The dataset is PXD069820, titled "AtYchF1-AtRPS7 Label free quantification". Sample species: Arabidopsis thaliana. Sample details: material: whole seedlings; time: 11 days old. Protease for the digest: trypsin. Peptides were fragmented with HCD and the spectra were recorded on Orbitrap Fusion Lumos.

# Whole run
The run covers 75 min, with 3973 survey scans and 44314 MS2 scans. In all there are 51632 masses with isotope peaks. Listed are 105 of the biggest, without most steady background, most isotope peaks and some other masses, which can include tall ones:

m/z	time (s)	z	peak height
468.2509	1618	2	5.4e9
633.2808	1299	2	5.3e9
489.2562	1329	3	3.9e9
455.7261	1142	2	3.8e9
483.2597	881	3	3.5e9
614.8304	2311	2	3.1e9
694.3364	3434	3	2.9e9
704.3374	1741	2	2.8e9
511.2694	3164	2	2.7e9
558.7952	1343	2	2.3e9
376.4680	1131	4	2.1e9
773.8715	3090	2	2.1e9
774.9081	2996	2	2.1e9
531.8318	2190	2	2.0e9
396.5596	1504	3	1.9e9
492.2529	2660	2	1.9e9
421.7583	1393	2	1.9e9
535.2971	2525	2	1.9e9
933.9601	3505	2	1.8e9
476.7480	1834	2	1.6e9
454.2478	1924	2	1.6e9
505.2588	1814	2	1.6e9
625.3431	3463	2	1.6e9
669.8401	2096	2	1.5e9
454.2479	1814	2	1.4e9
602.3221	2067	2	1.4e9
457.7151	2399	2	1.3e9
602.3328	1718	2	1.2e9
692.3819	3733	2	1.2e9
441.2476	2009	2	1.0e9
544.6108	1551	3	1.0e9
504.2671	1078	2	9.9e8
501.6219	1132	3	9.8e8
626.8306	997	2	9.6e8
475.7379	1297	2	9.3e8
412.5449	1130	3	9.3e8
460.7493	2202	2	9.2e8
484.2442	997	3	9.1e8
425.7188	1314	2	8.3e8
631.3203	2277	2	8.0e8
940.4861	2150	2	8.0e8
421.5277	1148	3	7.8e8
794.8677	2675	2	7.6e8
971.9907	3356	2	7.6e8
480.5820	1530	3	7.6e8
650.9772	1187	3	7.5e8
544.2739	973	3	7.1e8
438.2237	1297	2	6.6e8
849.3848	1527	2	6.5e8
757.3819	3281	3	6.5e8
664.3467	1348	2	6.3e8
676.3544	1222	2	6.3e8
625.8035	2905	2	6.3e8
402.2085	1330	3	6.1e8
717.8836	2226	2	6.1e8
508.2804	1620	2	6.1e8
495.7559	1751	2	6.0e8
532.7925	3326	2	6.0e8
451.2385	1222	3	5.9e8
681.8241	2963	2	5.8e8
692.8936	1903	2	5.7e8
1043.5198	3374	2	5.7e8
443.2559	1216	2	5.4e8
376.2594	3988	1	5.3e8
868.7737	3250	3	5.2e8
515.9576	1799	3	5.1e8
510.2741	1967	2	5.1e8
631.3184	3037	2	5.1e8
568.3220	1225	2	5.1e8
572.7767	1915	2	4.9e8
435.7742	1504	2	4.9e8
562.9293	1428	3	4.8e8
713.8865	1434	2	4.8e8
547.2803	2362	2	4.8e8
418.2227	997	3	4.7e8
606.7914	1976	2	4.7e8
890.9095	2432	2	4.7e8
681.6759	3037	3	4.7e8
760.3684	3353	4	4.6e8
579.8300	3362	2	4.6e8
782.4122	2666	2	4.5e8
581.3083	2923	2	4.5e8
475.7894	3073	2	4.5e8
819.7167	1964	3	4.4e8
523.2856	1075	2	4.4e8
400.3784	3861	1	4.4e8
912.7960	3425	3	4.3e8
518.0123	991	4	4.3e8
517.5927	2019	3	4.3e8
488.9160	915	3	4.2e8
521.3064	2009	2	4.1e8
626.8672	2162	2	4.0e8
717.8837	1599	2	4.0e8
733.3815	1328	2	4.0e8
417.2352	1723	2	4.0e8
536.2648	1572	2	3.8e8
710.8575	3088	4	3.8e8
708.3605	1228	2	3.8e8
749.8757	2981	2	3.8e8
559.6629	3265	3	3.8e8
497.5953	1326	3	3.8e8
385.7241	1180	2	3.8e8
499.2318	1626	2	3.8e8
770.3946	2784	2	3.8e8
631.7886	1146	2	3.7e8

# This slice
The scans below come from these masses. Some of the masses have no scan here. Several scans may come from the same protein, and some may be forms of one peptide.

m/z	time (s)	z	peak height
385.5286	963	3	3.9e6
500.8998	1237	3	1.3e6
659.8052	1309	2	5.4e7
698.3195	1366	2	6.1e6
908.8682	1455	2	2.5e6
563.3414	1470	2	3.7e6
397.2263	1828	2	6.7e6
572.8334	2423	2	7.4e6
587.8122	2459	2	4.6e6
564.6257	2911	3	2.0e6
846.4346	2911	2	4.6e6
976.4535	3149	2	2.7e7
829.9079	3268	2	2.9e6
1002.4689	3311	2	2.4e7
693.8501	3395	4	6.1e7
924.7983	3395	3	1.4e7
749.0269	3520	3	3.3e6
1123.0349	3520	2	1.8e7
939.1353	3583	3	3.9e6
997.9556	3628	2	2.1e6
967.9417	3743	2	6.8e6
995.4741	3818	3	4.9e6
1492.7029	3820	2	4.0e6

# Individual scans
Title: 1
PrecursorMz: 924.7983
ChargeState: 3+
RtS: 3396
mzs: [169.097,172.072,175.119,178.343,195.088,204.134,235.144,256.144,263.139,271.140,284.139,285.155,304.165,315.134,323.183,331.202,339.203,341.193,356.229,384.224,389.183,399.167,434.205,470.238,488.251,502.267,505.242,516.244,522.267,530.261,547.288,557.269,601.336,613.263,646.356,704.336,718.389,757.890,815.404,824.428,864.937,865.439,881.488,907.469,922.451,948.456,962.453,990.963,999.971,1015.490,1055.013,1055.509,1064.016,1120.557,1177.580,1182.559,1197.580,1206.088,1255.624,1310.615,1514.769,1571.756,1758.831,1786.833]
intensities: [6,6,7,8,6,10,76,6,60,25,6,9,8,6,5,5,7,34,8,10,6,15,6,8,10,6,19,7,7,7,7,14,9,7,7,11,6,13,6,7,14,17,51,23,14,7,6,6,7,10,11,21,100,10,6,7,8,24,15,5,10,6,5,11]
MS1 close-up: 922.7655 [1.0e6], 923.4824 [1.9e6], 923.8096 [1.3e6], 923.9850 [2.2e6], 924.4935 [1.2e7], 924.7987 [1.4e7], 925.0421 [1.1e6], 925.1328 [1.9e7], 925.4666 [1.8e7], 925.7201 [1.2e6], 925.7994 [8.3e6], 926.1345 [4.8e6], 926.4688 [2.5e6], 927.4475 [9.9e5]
Annotated peaks:
204.134,y2 +GK
341.193,y3 +H
470.238,y4 +E
557.269,y5 +S
704.336,y6 +F
1514.769,y13
757.890,y13++
815.404,y14++ +D
864.937,y15++ +V
922.451,y16++ +D
1015.490,y17++ +W
1064.016,y18++ +P
1120.557,y19++ +L
1177.580,y20++ +N
1206.088,y21++ +G
1255.624,y22++ +V
263.139,b2 +VY
646.356,b6
323.183,y3-H2O
1055.013,y18-H2O++
1055.509,y18-NH3++
1197.580,y21-NH3++
516.244,b5-NH3
235.144,a2
172.072,internal GN
195.088,internal HG
256.144,internal PW-CO
271.140,internal VGN
284.139,internal PW
285.155,internal GNL
384.224,internal VGNL
399.167,internal PWD
434.205,internal YVGN
613.263,internal PWDVD
865.439,y15++ iso1
Best hit: VYVGNLPWDVDNGRLEQLFSEHGK, secure
Protein: 31 kDa ribonucleoprotein, chloroplastic (CP31A, Q04836)

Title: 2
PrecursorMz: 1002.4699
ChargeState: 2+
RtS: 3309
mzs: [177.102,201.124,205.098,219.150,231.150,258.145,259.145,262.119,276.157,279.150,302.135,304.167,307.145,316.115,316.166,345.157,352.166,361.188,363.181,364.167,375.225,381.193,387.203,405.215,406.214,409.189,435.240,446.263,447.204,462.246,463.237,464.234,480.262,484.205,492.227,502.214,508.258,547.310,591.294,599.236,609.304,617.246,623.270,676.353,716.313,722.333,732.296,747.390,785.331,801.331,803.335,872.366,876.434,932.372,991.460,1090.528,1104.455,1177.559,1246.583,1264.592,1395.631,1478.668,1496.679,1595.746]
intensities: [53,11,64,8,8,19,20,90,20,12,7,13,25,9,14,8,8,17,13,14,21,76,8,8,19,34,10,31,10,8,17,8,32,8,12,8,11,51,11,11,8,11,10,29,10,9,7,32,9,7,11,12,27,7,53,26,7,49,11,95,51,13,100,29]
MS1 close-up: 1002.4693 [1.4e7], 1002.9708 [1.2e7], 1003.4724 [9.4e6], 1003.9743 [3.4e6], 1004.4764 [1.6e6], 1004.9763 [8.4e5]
Annotated peaks:
276.157,y2 +EK
375.225,y3 +V
446.263,y4 +A
547.310,y5 +T
676.353,y6 +E
747.390,y7 +A
876.434,y8 +E
991.460,y9 +D
1090.528,y10 +V
1177.559,y11 +S
1264.592,y12 +S
1395.631,y13 +M
1496.679,y14 +T
1595.746,y15 +V
205.098,b2 +GF
262.119,b3 +G
409.189,b4 +F
508.258,b5 +V
609.304,b6 +T
258.145,y2-H2O
1246.583,y12-H2O
1478.668,y14-H2O
591.294,b6-H2O
722.333,b7-H2O
177.102,a2
381.193,a4
480.262,a5
201.124,internal VT
302.135,internal SVD
304.167,internal GFV
316.115,internal DEA
352.166,internal FGF
405.215,internal GFVT
Best hit: GFGFVTMSSVDEAETAVEK, secure
Protein: 31 kDa ribonucleoprotein, chloroplastic (CP31A, Q04836)

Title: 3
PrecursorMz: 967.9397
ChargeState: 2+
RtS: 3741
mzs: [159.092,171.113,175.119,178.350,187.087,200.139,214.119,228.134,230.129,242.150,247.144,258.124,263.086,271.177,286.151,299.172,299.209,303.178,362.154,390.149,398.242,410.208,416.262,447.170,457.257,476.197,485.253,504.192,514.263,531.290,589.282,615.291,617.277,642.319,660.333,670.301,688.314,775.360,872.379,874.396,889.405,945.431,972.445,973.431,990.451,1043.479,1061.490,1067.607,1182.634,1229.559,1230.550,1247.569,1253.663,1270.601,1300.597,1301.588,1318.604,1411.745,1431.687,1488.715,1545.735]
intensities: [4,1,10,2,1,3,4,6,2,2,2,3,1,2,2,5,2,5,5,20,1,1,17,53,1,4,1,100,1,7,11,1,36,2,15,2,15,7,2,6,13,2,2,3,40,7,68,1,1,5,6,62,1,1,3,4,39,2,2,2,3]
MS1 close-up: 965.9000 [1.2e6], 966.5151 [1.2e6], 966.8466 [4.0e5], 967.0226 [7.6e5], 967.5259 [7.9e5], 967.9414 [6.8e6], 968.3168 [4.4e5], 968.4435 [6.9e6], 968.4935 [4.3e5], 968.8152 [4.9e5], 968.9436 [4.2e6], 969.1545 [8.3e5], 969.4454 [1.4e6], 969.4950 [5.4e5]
Annotated peaks:
175.119,y1 +R
303.178,y2 +Q
416.262,y3 +L
531.290,y4 +D
660.333,y5 +E
775.360,y6 +D
889.405,y7 +N
990.451,y8 +T
1061.490,y9 +A
1247.569,y10 +W
1318.604,y11 +A
1431.687,y12 +L
1488.715,y13 +G
1545.735,y14 +G
390.149,b3 +C(pyrocam)FV
447.170,b4 +G
504.192,b5 +G
617.277,b6 +L
688.314,b7 +A
874.396,b8 +W
945.431,b9 +A
286.151,y2-NH3
514.263,y4-NH3
642.319,y5-H2O
872.379,y7-NH3
972.445,y8-H2O
973.431,y8-NH3
1043.479,y9-H2O
1229.559,y10-H2O
1230.550,y10-NH3
1300.597,y11-H2O
1301.588,y11-NH3
670.301,b7-H2O
263.086,a2
362.154,a3
476.197,a5
589.282,a6
171.113,internal GL
214.119,internal VGG
228.134,internal GGL
230.129,internal AW-CO
242.150,internal LQ
247.144,internal FV
258.124,internal AW
299.172,internal GGLA
159.092,imm. W
Best hit: C(pyrocam)FVGGLAWATNDEDLQR, favoured
Protein: Glycine-rich RNA-binding protein 8 (RBG8, Q03251), if the peptide is right

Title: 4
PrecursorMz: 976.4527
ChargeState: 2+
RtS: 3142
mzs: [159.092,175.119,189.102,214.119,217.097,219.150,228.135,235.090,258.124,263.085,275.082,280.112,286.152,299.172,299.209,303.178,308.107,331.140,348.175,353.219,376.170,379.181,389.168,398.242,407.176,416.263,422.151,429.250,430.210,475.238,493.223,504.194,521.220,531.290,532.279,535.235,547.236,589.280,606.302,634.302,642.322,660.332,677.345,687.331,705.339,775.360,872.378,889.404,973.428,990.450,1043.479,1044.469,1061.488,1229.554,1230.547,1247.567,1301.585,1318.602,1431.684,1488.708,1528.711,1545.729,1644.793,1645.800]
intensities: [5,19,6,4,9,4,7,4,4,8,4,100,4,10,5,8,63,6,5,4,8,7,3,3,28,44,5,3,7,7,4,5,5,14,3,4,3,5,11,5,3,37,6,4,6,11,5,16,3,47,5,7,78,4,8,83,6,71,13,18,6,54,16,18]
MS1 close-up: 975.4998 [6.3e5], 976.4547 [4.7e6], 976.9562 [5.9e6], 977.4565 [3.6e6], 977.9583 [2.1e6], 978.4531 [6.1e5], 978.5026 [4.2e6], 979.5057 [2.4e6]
Annotated peaks:
175.119,y1 +R
303.178,y2 +Q
416.263,y3 +L
531.290,y4 +D
660.332,y5 +E
775.360,y6 +D
889.404,y7 +N
990.450,y8 +T
1061.488,y9 +A
1247.567,y10 +W
1318.602,y11 +A
1431.684,y12 +L
1488.708,y13 +G
1545.729,y14 +G
1644.793,y15 +V
308.107,b2 +C(cam)F
407.176,b3 +V
521.220,b5 +GG
634.302,b6 +L
705.339,b7 +A
286.152,y2-NH3
642.322,y5-H2O
872.378,y7-NH3
973.428,y8-NH3
1043.479,y9-H2O
1044.469,y9-NH3
1229.554,y10-H2O
1230.547,y10-NH3
1301.585,y11-NH3
1528.711,y14-NH3
389.168,b3-H2O
687.331,b7-H2O
280.112,a2
379.181,a3
493.223,a5
677.345,a7
214.119,internal VGG
228.135,internal GGL
258.124,internal AW
299.172,internal GGLA
430.210,internal AWAT
159.092,imm. W
1645.800,y15 iso1
Best hit: C(cam)FVGGLAWATNDEDLQR, secure
Protein: Glycine-rich RNA-binding protein 8 (RBG8, Q03251)

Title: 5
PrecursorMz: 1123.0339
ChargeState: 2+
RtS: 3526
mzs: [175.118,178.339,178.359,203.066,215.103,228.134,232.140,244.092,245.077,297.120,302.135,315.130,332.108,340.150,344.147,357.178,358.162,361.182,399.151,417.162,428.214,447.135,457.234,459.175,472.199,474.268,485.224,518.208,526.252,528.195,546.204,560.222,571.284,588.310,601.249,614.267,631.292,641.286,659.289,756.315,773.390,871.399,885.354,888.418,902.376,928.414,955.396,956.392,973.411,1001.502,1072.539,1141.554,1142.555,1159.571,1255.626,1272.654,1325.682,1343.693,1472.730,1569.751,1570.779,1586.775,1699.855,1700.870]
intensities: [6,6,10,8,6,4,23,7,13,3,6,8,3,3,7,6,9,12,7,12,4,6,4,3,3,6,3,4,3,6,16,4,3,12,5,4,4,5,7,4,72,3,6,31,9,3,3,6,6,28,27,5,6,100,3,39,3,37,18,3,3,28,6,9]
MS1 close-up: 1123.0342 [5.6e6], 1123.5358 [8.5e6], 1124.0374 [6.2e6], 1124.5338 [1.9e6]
Annotated peaks:
175.118,y1 +R
232.140,y2 +G
361.182,y3 +E
474.268,y4 +L
588.310,y5 +N
773.390,y7 +GQ
888.418,y8 +D
1001.502,y9 +L
1072.539,y10 +A
1159.571,y11 +S
1272.654,y12 +I
1343.693,y13 +A
1472.730,y14 +E
1586.775,y15 +N
1699.855,y16 +L
203.066,b2 +SD
302.135,b3 +V
417.162,b4 +D
546.204,b5 +E
659.289,b6 +L
902.376,b8 +NE
973.411,b9 +A
571.284,y5-NH3
871.399,y8-NH3
1141.554,y11-H2O
1255.626,y12-NH3
1325.682,y13-H2O
1569.751,y15-NH3
399.151,b4-H2O
528.195,b5-H2O
885.354,b8-NH3
955.396,b9-H2O
956.392,b9-NH3
518.208,a5
631.292,a6
215.103,internal DV
228.134,internal LN
244.092,internal NE
245.077,internal DE
297.120,internal NEA-H2O
315.130,internal NEA
340.150,internal DEL-H2O
344.147,internal VDE
357.178,internal ELN
358.162,internal DEL
428.214,internal LNEA
459.175,internal DVDE
1142.555,y11-H2O iso1
1700.870,y16 iso1
Best hit: SDVDELNEAISALDGQNLEGR, secure
Protein: 31 kDa ribonucleoprotein, chloroplastic (CP31A, Q04836)

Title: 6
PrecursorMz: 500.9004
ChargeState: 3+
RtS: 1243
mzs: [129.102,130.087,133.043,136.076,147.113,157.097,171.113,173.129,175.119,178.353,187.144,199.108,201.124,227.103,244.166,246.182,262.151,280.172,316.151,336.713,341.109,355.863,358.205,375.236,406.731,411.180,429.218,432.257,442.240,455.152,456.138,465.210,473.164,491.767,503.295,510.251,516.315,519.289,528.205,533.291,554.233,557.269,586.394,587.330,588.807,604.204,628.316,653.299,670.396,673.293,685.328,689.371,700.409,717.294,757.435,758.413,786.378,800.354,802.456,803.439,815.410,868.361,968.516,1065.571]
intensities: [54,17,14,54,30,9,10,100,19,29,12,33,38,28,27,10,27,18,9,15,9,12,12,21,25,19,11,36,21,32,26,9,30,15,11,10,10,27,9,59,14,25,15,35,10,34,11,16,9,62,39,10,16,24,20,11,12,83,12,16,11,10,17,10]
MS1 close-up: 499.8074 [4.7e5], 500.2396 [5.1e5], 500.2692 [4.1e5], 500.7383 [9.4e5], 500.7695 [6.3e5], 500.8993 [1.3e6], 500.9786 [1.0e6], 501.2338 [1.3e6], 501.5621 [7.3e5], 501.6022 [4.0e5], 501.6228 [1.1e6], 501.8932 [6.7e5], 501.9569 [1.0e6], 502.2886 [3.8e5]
Annotated peaks:
175.119,y1 +R
262.151,y2 +S
375.236,y3 +L
432.257,y4 +G
519.289,y5 +S
411.180,b3 +SWH
510.251,b4 +V
868.361,b8
358.205,y3-NH3
Best hit: SWHVGADDNSGLSR, probable
Protein: Class V chitinase (ChiC, O81862)

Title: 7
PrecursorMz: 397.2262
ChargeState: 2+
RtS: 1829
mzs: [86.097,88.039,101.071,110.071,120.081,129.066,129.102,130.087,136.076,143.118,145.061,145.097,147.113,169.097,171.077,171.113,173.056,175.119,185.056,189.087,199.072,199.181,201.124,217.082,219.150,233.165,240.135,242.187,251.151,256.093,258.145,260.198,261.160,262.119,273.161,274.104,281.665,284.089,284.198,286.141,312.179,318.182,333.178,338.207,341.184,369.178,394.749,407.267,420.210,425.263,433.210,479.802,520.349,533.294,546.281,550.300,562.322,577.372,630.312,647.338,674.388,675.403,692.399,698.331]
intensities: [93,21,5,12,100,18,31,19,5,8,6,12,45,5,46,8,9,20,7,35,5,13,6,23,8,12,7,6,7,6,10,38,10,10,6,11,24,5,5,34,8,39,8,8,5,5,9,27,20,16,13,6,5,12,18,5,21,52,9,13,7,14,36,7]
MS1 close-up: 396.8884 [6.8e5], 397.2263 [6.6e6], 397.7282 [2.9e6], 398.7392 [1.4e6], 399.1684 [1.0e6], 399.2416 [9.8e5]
Annotated peaks:
147.113,y1 +K
260.198,y2 +L
407.267,y3 +F
520.349,y4 +L
577.372,y5 +G
692.399,y6 +D
217.082,b2 +TD
274.104,b3 +G
647.338,b6 +LFL
129.102,y1-H2O
130.087,y1-NH3
242.187,y2-H2O
674.388,y6-H2O
199.072,b2-H2O
256.093,b3-H2O
369.178,b4-H2O
189.087,a2
143.118,internal GL-CO
145.061,internal DG-CO
171.113,internal GL
173.056,internal DG
233.165,internal LF-CO
261.160,internal LF
286.141,internal DGL
318.182,internal GLF
433.210,internal DGLF
86.097,imm. L/I
88.039,imm. D
120.081,imm. F
Best hit: TDGLFLK, secure
Protein: adenosine kinase (AT9943_LOCUS18202, A0A7G2F5E9)

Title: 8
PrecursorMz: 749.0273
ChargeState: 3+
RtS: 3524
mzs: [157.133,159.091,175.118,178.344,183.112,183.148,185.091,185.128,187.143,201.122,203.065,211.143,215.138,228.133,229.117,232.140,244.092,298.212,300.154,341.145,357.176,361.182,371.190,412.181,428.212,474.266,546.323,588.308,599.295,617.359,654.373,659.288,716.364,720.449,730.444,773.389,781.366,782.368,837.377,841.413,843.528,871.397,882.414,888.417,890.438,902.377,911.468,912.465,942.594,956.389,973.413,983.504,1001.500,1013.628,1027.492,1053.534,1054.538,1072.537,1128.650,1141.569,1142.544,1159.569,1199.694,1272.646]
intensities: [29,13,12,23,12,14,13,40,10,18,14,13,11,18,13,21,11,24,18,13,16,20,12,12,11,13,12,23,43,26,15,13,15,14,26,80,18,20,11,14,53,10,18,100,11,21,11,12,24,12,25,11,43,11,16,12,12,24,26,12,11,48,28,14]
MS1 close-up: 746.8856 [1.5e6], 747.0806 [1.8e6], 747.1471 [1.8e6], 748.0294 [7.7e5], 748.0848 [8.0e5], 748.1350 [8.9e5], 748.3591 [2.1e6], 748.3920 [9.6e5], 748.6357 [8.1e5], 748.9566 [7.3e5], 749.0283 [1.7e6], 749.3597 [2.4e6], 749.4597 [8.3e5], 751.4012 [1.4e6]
The same neutral mass as scan 5, in a different charge state and at about the same time. Recurring here: scan 5's y4, y5, y7, y8, y9, y10, y11 and y12.
Annotated peaks:
175.118,y1 +R
232.140,y2 +G
361.182,y3 +E
474.266,y4 +L
588.308,y5 +N
716.364,y6 +Q
773.389,y7 +G
888.417,y8 +D
1001.500,y9 +L
1072.537,y10 +A
1159.569,y11 +S
1272.646,y12 +I
203.065,b2 +SD
659.288,b6
902.377,b8 +NE
973.413,b9 +A
871.397,y8-NH3
1141.569,y11-H2O
1142.544,y11-NH3
956.389,b9-NH3
157.133,internal AI-CO
183.112,internal IS-H2O
185.128,internal AI
201.122,internal IS
228.133,internal LN
229.117,internal LD
244.092,internal NE
300.154,internal ALD
357.176,internal ELN
428.212,internal LNEA
Best hit: SDVDELNEAISALDGQNLEGR, secure
Protein: 31 kDa ribonucleoprotein, chloroplastic (CP31A, Q04836)

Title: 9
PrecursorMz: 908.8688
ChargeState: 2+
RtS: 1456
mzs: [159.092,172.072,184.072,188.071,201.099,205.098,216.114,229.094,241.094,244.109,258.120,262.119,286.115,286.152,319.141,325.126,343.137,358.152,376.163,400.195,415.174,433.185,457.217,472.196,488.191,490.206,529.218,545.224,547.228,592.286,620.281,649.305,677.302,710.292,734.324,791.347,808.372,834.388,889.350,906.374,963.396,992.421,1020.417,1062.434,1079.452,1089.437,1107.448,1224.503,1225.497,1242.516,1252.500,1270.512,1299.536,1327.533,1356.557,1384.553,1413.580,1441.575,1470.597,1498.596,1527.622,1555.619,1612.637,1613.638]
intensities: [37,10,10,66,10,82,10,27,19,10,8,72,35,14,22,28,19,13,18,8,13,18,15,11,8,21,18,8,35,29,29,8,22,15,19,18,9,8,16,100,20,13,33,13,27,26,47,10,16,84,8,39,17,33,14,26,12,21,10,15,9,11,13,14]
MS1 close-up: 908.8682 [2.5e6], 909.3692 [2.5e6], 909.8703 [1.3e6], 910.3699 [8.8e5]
Annotated peaks:
205.098,y1 +W
262.119,y2 +G
319.141,y3 +G
376.163,y4 +G
433.185,y5 +G
490.206,y6 +G
547.228,y7 +G
710.292,y8 +Y
286.152,b2 +RE
400.195,b4 +GG
457.217,b5 +G
620.281,b6 +Y
677.302,b7 +G
734.324,b8 +G
791.347,b9 +G
906.374,b10 +D
963.396,b11 +G
1020.417,b12 +G
1107.448,b13 +S
1270.512,b14 +Y
1327.533,b15 +G
1384.553,b16 +G
1441.575,b17 +G
1498.596,b18 +G
1555.619,b19 +G
1612.637,b20 +G
244.109,y2-H2O
358.152,y4-H2O
889.350,b10-NH3
1089.437,b13-H2O
545.224,b13-H2O++
1252.500,b14-H2O
592.286,a6
649.305,a7
992.421,a12
1079.452,a13
1242.516,a14
1299.536,a15
1356.557,a16
1413.580,a17
1470.597,a18
1527.622,a19
172.072,internal GGG
229.094,internal GGGG
159.092,imm. W
1613.638,b20 iso1
Best hit: REGGGYGGGDGGSYGGGGGGW, secure
Protein: Glycine-rich RNA-binding protein 8 (RBG8, Q03251)

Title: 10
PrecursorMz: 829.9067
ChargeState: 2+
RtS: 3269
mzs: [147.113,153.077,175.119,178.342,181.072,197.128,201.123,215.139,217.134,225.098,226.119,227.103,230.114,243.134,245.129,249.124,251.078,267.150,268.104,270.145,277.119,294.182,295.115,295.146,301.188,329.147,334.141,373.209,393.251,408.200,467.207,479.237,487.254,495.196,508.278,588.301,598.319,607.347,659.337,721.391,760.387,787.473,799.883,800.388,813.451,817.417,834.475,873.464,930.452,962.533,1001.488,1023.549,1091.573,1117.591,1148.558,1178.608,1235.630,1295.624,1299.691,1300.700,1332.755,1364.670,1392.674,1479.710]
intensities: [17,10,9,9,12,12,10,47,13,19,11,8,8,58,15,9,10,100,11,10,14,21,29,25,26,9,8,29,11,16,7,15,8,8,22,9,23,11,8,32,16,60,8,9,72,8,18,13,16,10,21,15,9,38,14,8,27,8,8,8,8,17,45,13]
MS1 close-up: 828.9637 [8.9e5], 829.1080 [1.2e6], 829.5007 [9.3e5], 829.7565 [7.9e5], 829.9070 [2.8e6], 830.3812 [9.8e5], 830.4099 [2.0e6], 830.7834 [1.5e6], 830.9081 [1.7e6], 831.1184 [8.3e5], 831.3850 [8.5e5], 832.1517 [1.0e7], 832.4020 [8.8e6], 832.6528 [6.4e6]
Annotated peaks:
147.113,y1 +K
294.182,y2 +F
393.251,y3 +V
508.278,y4 +D
607.347,y5 +V
721.391,y6 +N
834.475,y7 +I
962.533,y8 +Q
1091.573,y9 +E
1178.608,y10 +S
1235.630,y11 +G
1364.670,y12 +E
295.146,b2 +FF
267.150,a2
329.147,internal NVD
334.141,internal FEG
Best hit: FFEGSEQINVDVFK, secure
Protein: Transmembrane protein, putative (DUF1118) (RIQ2, Q94F10)

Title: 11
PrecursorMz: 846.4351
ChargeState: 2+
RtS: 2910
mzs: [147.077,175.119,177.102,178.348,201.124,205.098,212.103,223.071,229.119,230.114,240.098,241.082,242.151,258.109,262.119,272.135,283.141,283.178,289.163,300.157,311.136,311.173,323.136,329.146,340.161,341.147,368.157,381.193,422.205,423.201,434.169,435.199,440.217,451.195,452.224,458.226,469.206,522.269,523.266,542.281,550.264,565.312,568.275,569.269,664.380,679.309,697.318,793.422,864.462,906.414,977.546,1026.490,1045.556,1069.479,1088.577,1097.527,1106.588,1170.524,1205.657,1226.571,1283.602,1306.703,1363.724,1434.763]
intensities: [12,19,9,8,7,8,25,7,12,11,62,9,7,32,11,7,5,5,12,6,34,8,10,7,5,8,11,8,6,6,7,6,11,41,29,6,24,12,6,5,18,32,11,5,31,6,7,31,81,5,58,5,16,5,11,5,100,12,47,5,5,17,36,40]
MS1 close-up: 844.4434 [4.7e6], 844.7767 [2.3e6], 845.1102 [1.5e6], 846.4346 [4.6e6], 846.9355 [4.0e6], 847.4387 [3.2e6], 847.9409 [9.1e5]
Annotated peaks:
175.119,y1 +R
289.163,y2 +N
452.224,y3 +Y
565.312,y4 +I
664.380,y5 +V
793.422,y6 +E
864.462,y7 +A
977.546,y8 +I
1106.588,y9 +E
1205.657,y10 +V
1306.703,y11 +T
1363.724,y12 +G
1434.763,y13 +A
258.109,b2 +EQ
329.146,b3 +A
272.135,y2-NH3
435.199,y3-NH3
1088.577,y9-H2O
240.098,b2-H2O
241.082,b2-NH3
311.136,b3-H2O
368.157,b4-H2O
469.206,b5-H2O
568.275,b6-H2O
697.318,b7-H2O
230.114,a2
201.124,internal TV
229.119,internal VE
300.157,internal AEV
Best hit: EQAGTVEIAEVIYNR, secure
Protein: 31 kDa ribonucleoprotein, chloroplastic (CP31A, Q04836)

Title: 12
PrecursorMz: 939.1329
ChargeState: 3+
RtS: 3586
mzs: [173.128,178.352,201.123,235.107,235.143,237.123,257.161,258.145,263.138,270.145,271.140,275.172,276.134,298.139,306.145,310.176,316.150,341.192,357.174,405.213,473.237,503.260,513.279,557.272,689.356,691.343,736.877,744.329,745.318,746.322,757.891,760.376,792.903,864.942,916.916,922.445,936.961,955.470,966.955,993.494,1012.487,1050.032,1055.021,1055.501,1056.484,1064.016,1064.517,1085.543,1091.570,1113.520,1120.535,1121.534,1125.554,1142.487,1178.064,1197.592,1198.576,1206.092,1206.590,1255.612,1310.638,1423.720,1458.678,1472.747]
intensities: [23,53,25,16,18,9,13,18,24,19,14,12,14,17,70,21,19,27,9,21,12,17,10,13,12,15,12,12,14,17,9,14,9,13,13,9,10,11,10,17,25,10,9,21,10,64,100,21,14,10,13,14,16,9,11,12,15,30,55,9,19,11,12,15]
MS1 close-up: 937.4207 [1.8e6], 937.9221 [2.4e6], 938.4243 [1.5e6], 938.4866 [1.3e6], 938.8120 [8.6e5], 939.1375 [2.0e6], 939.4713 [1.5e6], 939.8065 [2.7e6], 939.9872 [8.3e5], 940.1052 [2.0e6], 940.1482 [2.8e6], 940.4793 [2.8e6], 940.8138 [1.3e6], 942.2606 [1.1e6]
Annotated peaks:
341.192,y3 +HGK
557.272,y5 +SE
473.237,y8++ +QLF
757.891,y13++
864.942,y15++ +VD
922.445,y16++ +D
1064.016,y18++ +PW
1206.092,y21++ +GNL
1255.612,y22++ +V
306.145,b2 +(carb)-VY
405.213,b3 +V
689.356,b6 +GNL
1055.021,y18-H2O++
1055.501,y18-NH3++
1197.592,y21-NH3++
955.470,b8-NH3
1121.534,b19-NH3++
271.140,internal VGN
1064.517,y18++ iso1
1206.590,y21++ iso1
Best hit: (carb)-VYVGNLPWDVDNGRLEQLFSEHGK, outside chance
Protein: 31 kDa ribonucleoprotein, chloroplastic (CP31A, Q04836), if the peptide is right

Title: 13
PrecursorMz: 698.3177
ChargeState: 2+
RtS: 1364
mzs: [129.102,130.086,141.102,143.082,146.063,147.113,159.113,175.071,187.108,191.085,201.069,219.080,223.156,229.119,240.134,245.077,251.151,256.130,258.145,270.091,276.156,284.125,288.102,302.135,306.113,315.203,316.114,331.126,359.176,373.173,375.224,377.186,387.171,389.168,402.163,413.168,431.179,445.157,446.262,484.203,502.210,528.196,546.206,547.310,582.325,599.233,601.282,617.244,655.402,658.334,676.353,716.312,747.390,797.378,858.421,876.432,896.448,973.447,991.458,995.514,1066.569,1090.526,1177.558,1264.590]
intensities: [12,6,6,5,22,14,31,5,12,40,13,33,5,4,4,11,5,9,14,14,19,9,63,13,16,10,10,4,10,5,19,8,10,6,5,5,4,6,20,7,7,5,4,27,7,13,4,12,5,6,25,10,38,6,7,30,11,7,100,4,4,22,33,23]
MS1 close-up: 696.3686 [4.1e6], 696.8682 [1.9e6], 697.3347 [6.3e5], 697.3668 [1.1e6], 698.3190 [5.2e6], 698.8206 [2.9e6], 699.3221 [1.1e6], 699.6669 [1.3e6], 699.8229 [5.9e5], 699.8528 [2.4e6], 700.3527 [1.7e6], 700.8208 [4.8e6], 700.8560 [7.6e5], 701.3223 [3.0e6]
Relative to scan 2, the neutral mass is about 608.30 Da lighter. The peaks in common include scan 2's y5, y6, y7, y8, y9, y10, y11 and y12.
Annotated peaks:
147.113,y1 +K
276.156,y2 +E
375.224,y3 +V
446.262,y4 +A
547.310,y5 +T
676.353,y6 +E
747.390,y7 +A
876.432,y8 +E
991.458,y9 +D
1090.526,y10 +V
1177.558,y11 +S
1264.590,y12 +S
219.080,b2 +MS
306.113,b3 +S
129.102,y1-H2O
130.086,y1-NH3
258.145,y2-H2O
858.421,y8-H2O
973.447,y9-H2O
201.069,b2-H2O
288.102,b3-H2O
387.171,b4-H2O
191.085,a2
159.113,internal SV-CO
175.071,internal SS
187.108,internal SV
229.119,internal VE
245.077,internal DE
284.125,internal SVD-H2O
302.135,internal SVD
316.114,internal DEA
373.173,internal AETA
389.168,internal SSVD
431.179,internal SVDE
445.157,internal DEAE
Best hit: MSSVDEAETAVEK, secure
Protein: 31 kDa ribonucleoprotein, chloroplastic (CP31A, Q04836)

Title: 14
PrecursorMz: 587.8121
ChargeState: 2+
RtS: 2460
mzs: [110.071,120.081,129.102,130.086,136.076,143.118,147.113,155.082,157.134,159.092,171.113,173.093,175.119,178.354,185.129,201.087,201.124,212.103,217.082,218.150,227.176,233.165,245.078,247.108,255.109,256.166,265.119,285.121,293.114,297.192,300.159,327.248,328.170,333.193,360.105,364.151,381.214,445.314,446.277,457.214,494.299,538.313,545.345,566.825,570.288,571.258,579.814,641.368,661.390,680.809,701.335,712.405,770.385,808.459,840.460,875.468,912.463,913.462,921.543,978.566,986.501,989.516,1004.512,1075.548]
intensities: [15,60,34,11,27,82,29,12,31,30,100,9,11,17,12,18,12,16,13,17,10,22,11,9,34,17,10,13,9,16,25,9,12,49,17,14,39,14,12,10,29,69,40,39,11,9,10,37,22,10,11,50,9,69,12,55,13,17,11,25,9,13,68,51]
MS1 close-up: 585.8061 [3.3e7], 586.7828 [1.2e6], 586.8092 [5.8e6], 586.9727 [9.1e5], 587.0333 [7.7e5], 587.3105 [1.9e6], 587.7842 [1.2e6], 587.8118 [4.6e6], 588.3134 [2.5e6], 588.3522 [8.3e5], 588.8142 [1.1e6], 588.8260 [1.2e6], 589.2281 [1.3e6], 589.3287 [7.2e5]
Annotated peaks:
147.113,y1 +K
218.150,y2 +A
381.214,y3 +Y
494.299,y4 +L
641.368,y5 +F
712.405,y6 +A
875.468,y7 +Y
1004.512,y8 +E
1075.548,y9 +A
171.113,b2 +VA
300.159,b3 +E
129.102,y1-H2O
130.086,y1-NH3
201.124,y2-NH3
986.501,y8-H2O
143.118,a2
173.093,internal AE-CO
201.087,internal AE
265.119,internal EY-CO
293.114,internal EY
364.151,internal AEY
120.081,imm. F
136.076,imm. Y
Best hit: VAEYAFLYAK, secure
Protein: adenosine kinase (AT9943_LOCUS18202, A0A7G2F5E9) (or a close relative)

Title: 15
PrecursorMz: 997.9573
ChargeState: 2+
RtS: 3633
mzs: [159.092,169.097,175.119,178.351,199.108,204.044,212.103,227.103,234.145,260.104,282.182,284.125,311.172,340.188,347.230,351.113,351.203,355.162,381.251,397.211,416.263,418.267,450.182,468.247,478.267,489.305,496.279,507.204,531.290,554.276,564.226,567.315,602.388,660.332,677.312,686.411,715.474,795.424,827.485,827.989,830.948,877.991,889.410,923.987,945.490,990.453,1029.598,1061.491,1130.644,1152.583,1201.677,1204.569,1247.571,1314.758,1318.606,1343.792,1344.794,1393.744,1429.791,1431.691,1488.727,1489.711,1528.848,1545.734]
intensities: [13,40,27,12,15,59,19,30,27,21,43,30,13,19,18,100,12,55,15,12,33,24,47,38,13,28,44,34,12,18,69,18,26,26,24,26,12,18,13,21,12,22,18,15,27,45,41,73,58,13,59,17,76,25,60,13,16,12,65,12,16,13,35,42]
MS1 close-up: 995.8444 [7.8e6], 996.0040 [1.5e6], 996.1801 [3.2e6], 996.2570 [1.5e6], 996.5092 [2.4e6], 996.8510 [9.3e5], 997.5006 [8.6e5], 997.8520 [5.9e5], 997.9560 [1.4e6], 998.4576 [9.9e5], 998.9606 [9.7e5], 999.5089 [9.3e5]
Relative to scan 4, this peptide measures about 43.01 Da heavier. Shared peaks include that scan's y5, y7, y8, y9, y10, y11, y12 and y14. Moved by the same mass: scan 4's b2 to 351.113, b3 to 450.182, b5 to 564.226, b6 to 677.312.
Annotated peaks:
175.119,y1 +R
416.263,y3 +LQ
531.290,y4 +D
660.332,y5 +E
889.410,y7 +ND
990.453,y8 +T
1061.491,y9 +A
1247.571,y10 +W
1318.606,y11 +A
1431.691,y12 +L
1545.734,y14 +GG
204.044,b1 +(carb)-C(cam)
351.113,b2 +F
450.182,b3 +V
507.204,b4 +G
564.226,b5 +G
677.312,b6 +L
159.092,imm. W
Best hit: (carb)-C(cam)FVGGLAWATNDEDLQR, probable
Protein: Glycine-rich RNA-binding protein 8 (RBG8, Q03251)

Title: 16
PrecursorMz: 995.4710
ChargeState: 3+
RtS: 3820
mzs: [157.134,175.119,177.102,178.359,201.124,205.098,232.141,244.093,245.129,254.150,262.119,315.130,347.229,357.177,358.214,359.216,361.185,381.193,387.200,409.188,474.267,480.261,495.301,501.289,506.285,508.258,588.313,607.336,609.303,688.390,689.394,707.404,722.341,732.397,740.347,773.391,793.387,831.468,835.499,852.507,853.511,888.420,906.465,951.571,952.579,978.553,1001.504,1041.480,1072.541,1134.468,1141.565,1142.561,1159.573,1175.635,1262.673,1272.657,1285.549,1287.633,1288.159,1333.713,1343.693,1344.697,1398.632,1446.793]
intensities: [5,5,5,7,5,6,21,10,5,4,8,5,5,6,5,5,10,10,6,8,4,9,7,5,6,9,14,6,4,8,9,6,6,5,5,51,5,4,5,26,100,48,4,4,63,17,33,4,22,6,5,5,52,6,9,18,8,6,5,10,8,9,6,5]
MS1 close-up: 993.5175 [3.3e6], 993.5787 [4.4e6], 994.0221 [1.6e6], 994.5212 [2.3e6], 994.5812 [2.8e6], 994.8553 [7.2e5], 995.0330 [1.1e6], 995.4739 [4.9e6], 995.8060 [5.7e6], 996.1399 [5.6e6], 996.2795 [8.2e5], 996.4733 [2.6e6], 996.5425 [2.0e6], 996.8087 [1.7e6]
Against scan 8, the neutral mass is about 739.33 Da heavier. Shared peaks include scan 8's y4, y5, y7, y8, y9, y10, y11 and y12. Shifted by that mass: scan 8's b6 to 1398.632 (b13 here).
Annotated peaks:
175.119,y1 +R
232.141,y2 +G
361.185,y3 +E
474.267,y4 +L
588.313,y5 +N
773.391,y7 +GQ
387.200,y7++
888.420,y8 +D
1001.504,y9 +L
1072.541,y10 +A
1159.573,y11 +S
1272.657,y12 +I
1343.693,y13 +A
205.098,b2 +GF
262.119,b3 +G
409.188,b4 +F
508.258,b5 +V
609.303,b6 +T
740.347,b7 +M
1041.480,b10 +SDV
1285.549,b12 +DE
1398.632,b13 +L
1141.565,y11-H2O
722.341,b7-H2O
177.102,a2
381.193,a4
480.261,a5
201.124,internal VT
244.093,internal NE
315.130,internal NEA
357.177,internal ELN
1142.561,y11-H2O iso1
1344.697,y13 iso1
Best hit: GFGFVTMSDVDELNEAISALDGQNLEGR, secure
Protein: 31 kDa ribonucleoprotein, chloroplastic (CP31A, Q04836)

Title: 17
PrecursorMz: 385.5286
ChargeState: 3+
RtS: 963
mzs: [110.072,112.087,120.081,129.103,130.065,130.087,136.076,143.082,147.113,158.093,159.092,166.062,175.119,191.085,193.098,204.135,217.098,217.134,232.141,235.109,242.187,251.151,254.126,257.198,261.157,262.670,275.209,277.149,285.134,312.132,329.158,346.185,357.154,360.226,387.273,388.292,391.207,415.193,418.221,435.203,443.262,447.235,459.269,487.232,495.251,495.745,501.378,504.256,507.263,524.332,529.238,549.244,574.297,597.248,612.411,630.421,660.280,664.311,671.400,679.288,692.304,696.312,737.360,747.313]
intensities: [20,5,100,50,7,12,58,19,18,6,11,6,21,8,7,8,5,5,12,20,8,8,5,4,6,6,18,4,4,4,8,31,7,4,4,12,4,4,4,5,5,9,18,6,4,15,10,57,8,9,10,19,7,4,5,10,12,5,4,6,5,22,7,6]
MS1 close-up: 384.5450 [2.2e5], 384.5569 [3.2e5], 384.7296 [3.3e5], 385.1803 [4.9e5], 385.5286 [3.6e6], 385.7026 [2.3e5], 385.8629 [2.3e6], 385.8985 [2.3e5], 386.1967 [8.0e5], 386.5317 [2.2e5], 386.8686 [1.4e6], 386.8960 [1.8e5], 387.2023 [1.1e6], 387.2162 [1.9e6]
Annotated peaks:
175.119,y1 +R
232.141,y2 +G
346.185,y3 +N
459.269,y4 +L
574.297,y5 +D
737.360,y6 +Y
447.235,y7++ +R
504.256,y8++ +N
418.221,b3 +FNR
696.312,b5 +YD
158.093,y1-NH3
329.158,y3-NH3
495.251,y8-H2O++
495.745,y8-NH3++
679.288,b5-NH3
435.203,internal RYD
549.244,internal NRYD
112.087,imm. R-NH3
120.081,imm. F
136.076,imm. Y
Best hit: FNRYDLNGR, secure
Protein: 31 kDa ribonucleoprotein, chloroplastic (CP31A, Q04836)
Likely co-fragmented peptide: SMREEGGYEIIKK, 4+, precursor 385.70. Ions: y1 147.113, y2 275.209, y3 388.292, y4 501.378, y5 630.421, b7 747.313

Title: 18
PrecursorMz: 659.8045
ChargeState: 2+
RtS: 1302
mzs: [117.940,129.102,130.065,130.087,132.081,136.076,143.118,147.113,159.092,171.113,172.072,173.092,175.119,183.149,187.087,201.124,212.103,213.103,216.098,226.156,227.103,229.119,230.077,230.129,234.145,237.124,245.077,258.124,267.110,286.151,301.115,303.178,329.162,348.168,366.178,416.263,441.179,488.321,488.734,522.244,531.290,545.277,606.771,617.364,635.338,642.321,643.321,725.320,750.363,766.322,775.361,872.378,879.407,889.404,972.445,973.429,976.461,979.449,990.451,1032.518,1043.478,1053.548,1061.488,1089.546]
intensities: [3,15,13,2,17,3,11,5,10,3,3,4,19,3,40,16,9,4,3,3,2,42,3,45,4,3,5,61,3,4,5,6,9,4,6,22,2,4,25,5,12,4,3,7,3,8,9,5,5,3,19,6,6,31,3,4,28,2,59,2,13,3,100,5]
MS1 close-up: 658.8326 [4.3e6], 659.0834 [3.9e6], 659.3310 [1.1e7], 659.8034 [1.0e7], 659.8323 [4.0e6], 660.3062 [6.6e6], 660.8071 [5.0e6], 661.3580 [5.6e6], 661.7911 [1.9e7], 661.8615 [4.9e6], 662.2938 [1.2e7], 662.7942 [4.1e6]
Against scan 4, the neutral mass is about 633.30 Da lighter. Recurring here: that scan's y1, y2, y3, y4, y6, y7, y8 and y9.
Annotated peaks:
175.119,y1 +R
303.178,y2 +Q
416.263,y3 +L
531.290,y4 +D
775.361,y6 +DE
889.404,y7 +N
990.451,y8 +T
1061.488,y9 +A
258.124,b2 +AW
329.162,b3 +A
286.151,y2-NH3
642.321,y5-H2O
872.378,y7-NH3
972.445,y8-H2O
973.429,y8-NH3
1043.478,y9-H2O
522.244,y9-H2O++
230.129,a2
173.092,internal AT
201.124,internal DL-CO
216.098,internal TN
229.119,internal DL
230.077,internal ND
245.077,internal DE
159.092,imm. W
Best hit: AWATNDEDLQR, secure
Protein: Glycine-rich RNA-binding protein 8 (RBG8, Q03251)

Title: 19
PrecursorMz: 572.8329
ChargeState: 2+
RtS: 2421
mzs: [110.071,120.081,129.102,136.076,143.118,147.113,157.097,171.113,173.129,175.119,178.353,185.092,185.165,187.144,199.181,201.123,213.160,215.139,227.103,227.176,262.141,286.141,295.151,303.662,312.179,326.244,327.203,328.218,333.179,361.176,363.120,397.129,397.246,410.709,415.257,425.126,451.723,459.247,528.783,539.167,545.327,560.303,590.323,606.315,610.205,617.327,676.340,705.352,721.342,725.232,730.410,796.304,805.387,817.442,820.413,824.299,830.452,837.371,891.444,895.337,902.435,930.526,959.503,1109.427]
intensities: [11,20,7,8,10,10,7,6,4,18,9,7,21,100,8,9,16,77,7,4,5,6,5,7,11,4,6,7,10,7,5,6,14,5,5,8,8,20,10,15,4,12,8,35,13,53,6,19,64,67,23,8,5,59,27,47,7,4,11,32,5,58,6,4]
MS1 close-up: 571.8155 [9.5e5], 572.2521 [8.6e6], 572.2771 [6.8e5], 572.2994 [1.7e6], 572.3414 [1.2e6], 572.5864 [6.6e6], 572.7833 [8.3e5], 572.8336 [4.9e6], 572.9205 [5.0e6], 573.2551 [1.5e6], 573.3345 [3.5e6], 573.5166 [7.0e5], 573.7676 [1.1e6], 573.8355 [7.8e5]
Annotated peaks:
147.113,y1 +K
262.141,y2 +D
333.179,y3 +A
560.303,y6 +GGI
617.327,y7 +G
730.410,y8 +I
817.442,y9 +S
930.526,y10 +L
215.139,b2 +TL
415.257,b4 +LS
129.102,y1-H2O
397.246,b4-H2O
187.144,a2
Best hit: TLLSIGGGIADK, secure
Protein: Class V chitinase (ChiC, O81862)

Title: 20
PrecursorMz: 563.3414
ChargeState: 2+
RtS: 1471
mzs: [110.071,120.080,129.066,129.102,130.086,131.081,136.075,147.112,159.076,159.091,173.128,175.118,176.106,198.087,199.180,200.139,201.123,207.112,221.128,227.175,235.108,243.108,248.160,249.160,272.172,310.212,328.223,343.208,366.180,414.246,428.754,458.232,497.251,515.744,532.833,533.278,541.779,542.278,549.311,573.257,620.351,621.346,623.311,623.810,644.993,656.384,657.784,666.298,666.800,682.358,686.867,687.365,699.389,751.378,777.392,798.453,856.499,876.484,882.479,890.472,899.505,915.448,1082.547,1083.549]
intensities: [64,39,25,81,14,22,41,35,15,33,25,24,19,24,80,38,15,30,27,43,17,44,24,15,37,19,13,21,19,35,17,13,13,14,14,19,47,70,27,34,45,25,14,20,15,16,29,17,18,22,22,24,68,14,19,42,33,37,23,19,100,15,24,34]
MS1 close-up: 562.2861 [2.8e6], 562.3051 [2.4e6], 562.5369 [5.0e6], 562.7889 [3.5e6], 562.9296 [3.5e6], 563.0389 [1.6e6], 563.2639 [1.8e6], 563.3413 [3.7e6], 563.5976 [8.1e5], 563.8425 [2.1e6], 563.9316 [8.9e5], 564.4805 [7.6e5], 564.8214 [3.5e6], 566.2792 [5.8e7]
Annotated peaks:
175.118,y1 +R
272.172,y2 +P
343.208,y3 +A
414.246,y4 +A
699.389,y6 +NK(carb)
798.453,y7 +V
899.505,y8 +T
227.175,b2 +LL
328.223,b3 +T
682.358,y6-NH3
882.479,y8-NH3
310.212,b3-H2O
199.180,a2
Best hit: LLTVNK(carb)AAPR, probable
Protein: 31 kDa ribonucleoprotein, chloroplastic (CP31A, Q04836)

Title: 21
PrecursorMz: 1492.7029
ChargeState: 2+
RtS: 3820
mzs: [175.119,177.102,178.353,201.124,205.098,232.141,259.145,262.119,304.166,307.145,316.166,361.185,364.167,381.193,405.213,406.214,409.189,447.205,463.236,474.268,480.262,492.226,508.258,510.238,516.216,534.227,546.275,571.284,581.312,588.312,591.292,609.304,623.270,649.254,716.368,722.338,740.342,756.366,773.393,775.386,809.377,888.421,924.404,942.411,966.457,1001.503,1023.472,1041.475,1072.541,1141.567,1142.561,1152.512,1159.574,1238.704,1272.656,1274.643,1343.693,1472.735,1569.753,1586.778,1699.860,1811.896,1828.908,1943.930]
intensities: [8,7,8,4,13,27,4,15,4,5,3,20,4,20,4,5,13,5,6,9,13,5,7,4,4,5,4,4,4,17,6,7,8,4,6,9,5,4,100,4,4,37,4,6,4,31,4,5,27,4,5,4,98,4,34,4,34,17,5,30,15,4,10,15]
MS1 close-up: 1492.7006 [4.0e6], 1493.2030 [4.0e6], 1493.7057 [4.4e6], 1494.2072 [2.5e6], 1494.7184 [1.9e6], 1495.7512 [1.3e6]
The same neutral mass as scan 16, at another charge and at about the same time. The peaks in common include that scan's y5, y7, y8, y9, y10, y11, y12 and y13.
Annotated peaks:
175.119,y1 +R
232.141,y2 +G
361.185,y3 +E
474.268,y4 +L
588.312,y5 +N
716.368,y6 +Q
773.393,y7 +G
888.421,y8 +D
1001.503,y9 +L
1072.541,y10 +A
1159.574,y11 +S
1272.656,y12 +I
1343.693,y13 +A
1472.735,y14 +E
1586.778,y15 +N
1699.860,y16 +L
1828.908,y17 +E
1943.930,y18 +D
205.098,b2 +GF
262.119,b3 +G
409.189,b4 +F
508.258,b5 +V
609.304,b6 +T
740.342,b7 +M
942.411,b9 +SD
1041.475,b10 +V
571.284,y5-NH3
756.366,y7-NH3
1141.567,y11-H2O
1569.753,y15-NH3
1811.896,y17-NH3
591.292,b6-H2O
722.338,b7-H2O
1023.472,b10-H2O
177.102,a2
381.193,a4
480.262,a5
581.312,a6
201.124,internal VT
304.166,internal GFV
405.213,internal GFVT
Best hit: GFGFVTMSDVDELNEAISALDGQNLEGR, secure
Protein: 31 kDa ribonucleoprotein, chloroplastic (CP31A, Q04836)

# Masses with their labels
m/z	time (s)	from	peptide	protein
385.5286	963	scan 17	FNRYDLNGR	CP31A
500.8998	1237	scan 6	SWHVGADDNSGLSR	ChiC
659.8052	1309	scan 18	AWATNDEDLQR	RBG8
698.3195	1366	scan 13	MSSVDEAETAVEK	CP31A
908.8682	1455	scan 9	REGGGYGGGDGGSYGGGGGGW	RBG8
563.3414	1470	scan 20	LLTVNK(carb)AAPR	CP31A
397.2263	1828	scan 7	TDGLFLK	adenosine kinase (A0A7G2F5E9)
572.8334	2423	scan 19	TLLSIGGGIADK	ChiC
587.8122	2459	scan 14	VAEYAFLYAK	adenosine kinase (A0A7G2F5E9) (or a close relative)
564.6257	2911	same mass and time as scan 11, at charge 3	EQAGTVEIAEVIYNR	CP31A
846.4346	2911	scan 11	EQAGTVEIAEVIYNR	CP31A
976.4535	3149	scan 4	C(cam)FVGGLAWATNDEDLQR	RBG8
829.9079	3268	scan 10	FFEGSEQINVDVFK	RIQ2
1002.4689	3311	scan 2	GFGFVTMSSVDEAETAVEK	CP31A
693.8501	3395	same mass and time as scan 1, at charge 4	VYVGNLPWDVDNGRLEQLFSEHGK	CP31A
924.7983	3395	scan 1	VYVGNLPWDVDNGRLEQLFSEHGK	CP31A
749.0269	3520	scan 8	SDVDELNEAISALDGQNLEGR	CP31A
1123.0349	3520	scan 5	SDVDELNEAISALDGQNLEGR	CP31A
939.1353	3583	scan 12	(carb)-VYVGNLPWDVDNGRLEQLFSEHGK (only a guess)	CP31A, if the peptide is right
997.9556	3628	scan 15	(carb)-C(cam)FVGGLAWATNDEDLQR	RBG8
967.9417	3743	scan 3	C(pyrocam)FVGGLAWATNDEDLQR (uncertain)	RBG8, if the peptide is right
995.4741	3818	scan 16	GFGFVTMSDVDELNEAISALDGQNLEGR	CP31A
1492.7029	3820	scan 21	GFGFVTMSDVDELNEAISALDGQNLEGR	CP31A

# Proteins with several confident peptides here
- Scans 1, 2, 5, 8, 11, 13, 16, 17, 20 and 21: 8 peptides of 31 kDa ribonucleoprotein, chloroplastic (CP31A, Q04836). These scans cover residues 171-185, 192-229, 246-269 and 286-313 of its 329 residues. Scan 12 may belong here too.
- Scans 4, 9, 15 and 18: 3 peptides of Glycine-rich RNA-binding protein 8 (RBG8, Q03251). These scans cover residues 8-24 and 149-169 of its 169 residues. Scan 3 may belong here too.
- Scans 6 and 19: 2 peptides of Class V chitinase (ChiC, O81862). These scans cover residues 92-103 and 347-360 of its 379 residues.
- Scans 7 and 14: 2 peptides of adenosine kinase (AT9943_LOCUS18202, A0A7G2F5E9). These scans cover residues 191-200 and 219-225 of its 700 residues. 1 of the peptides could also come from a close relative.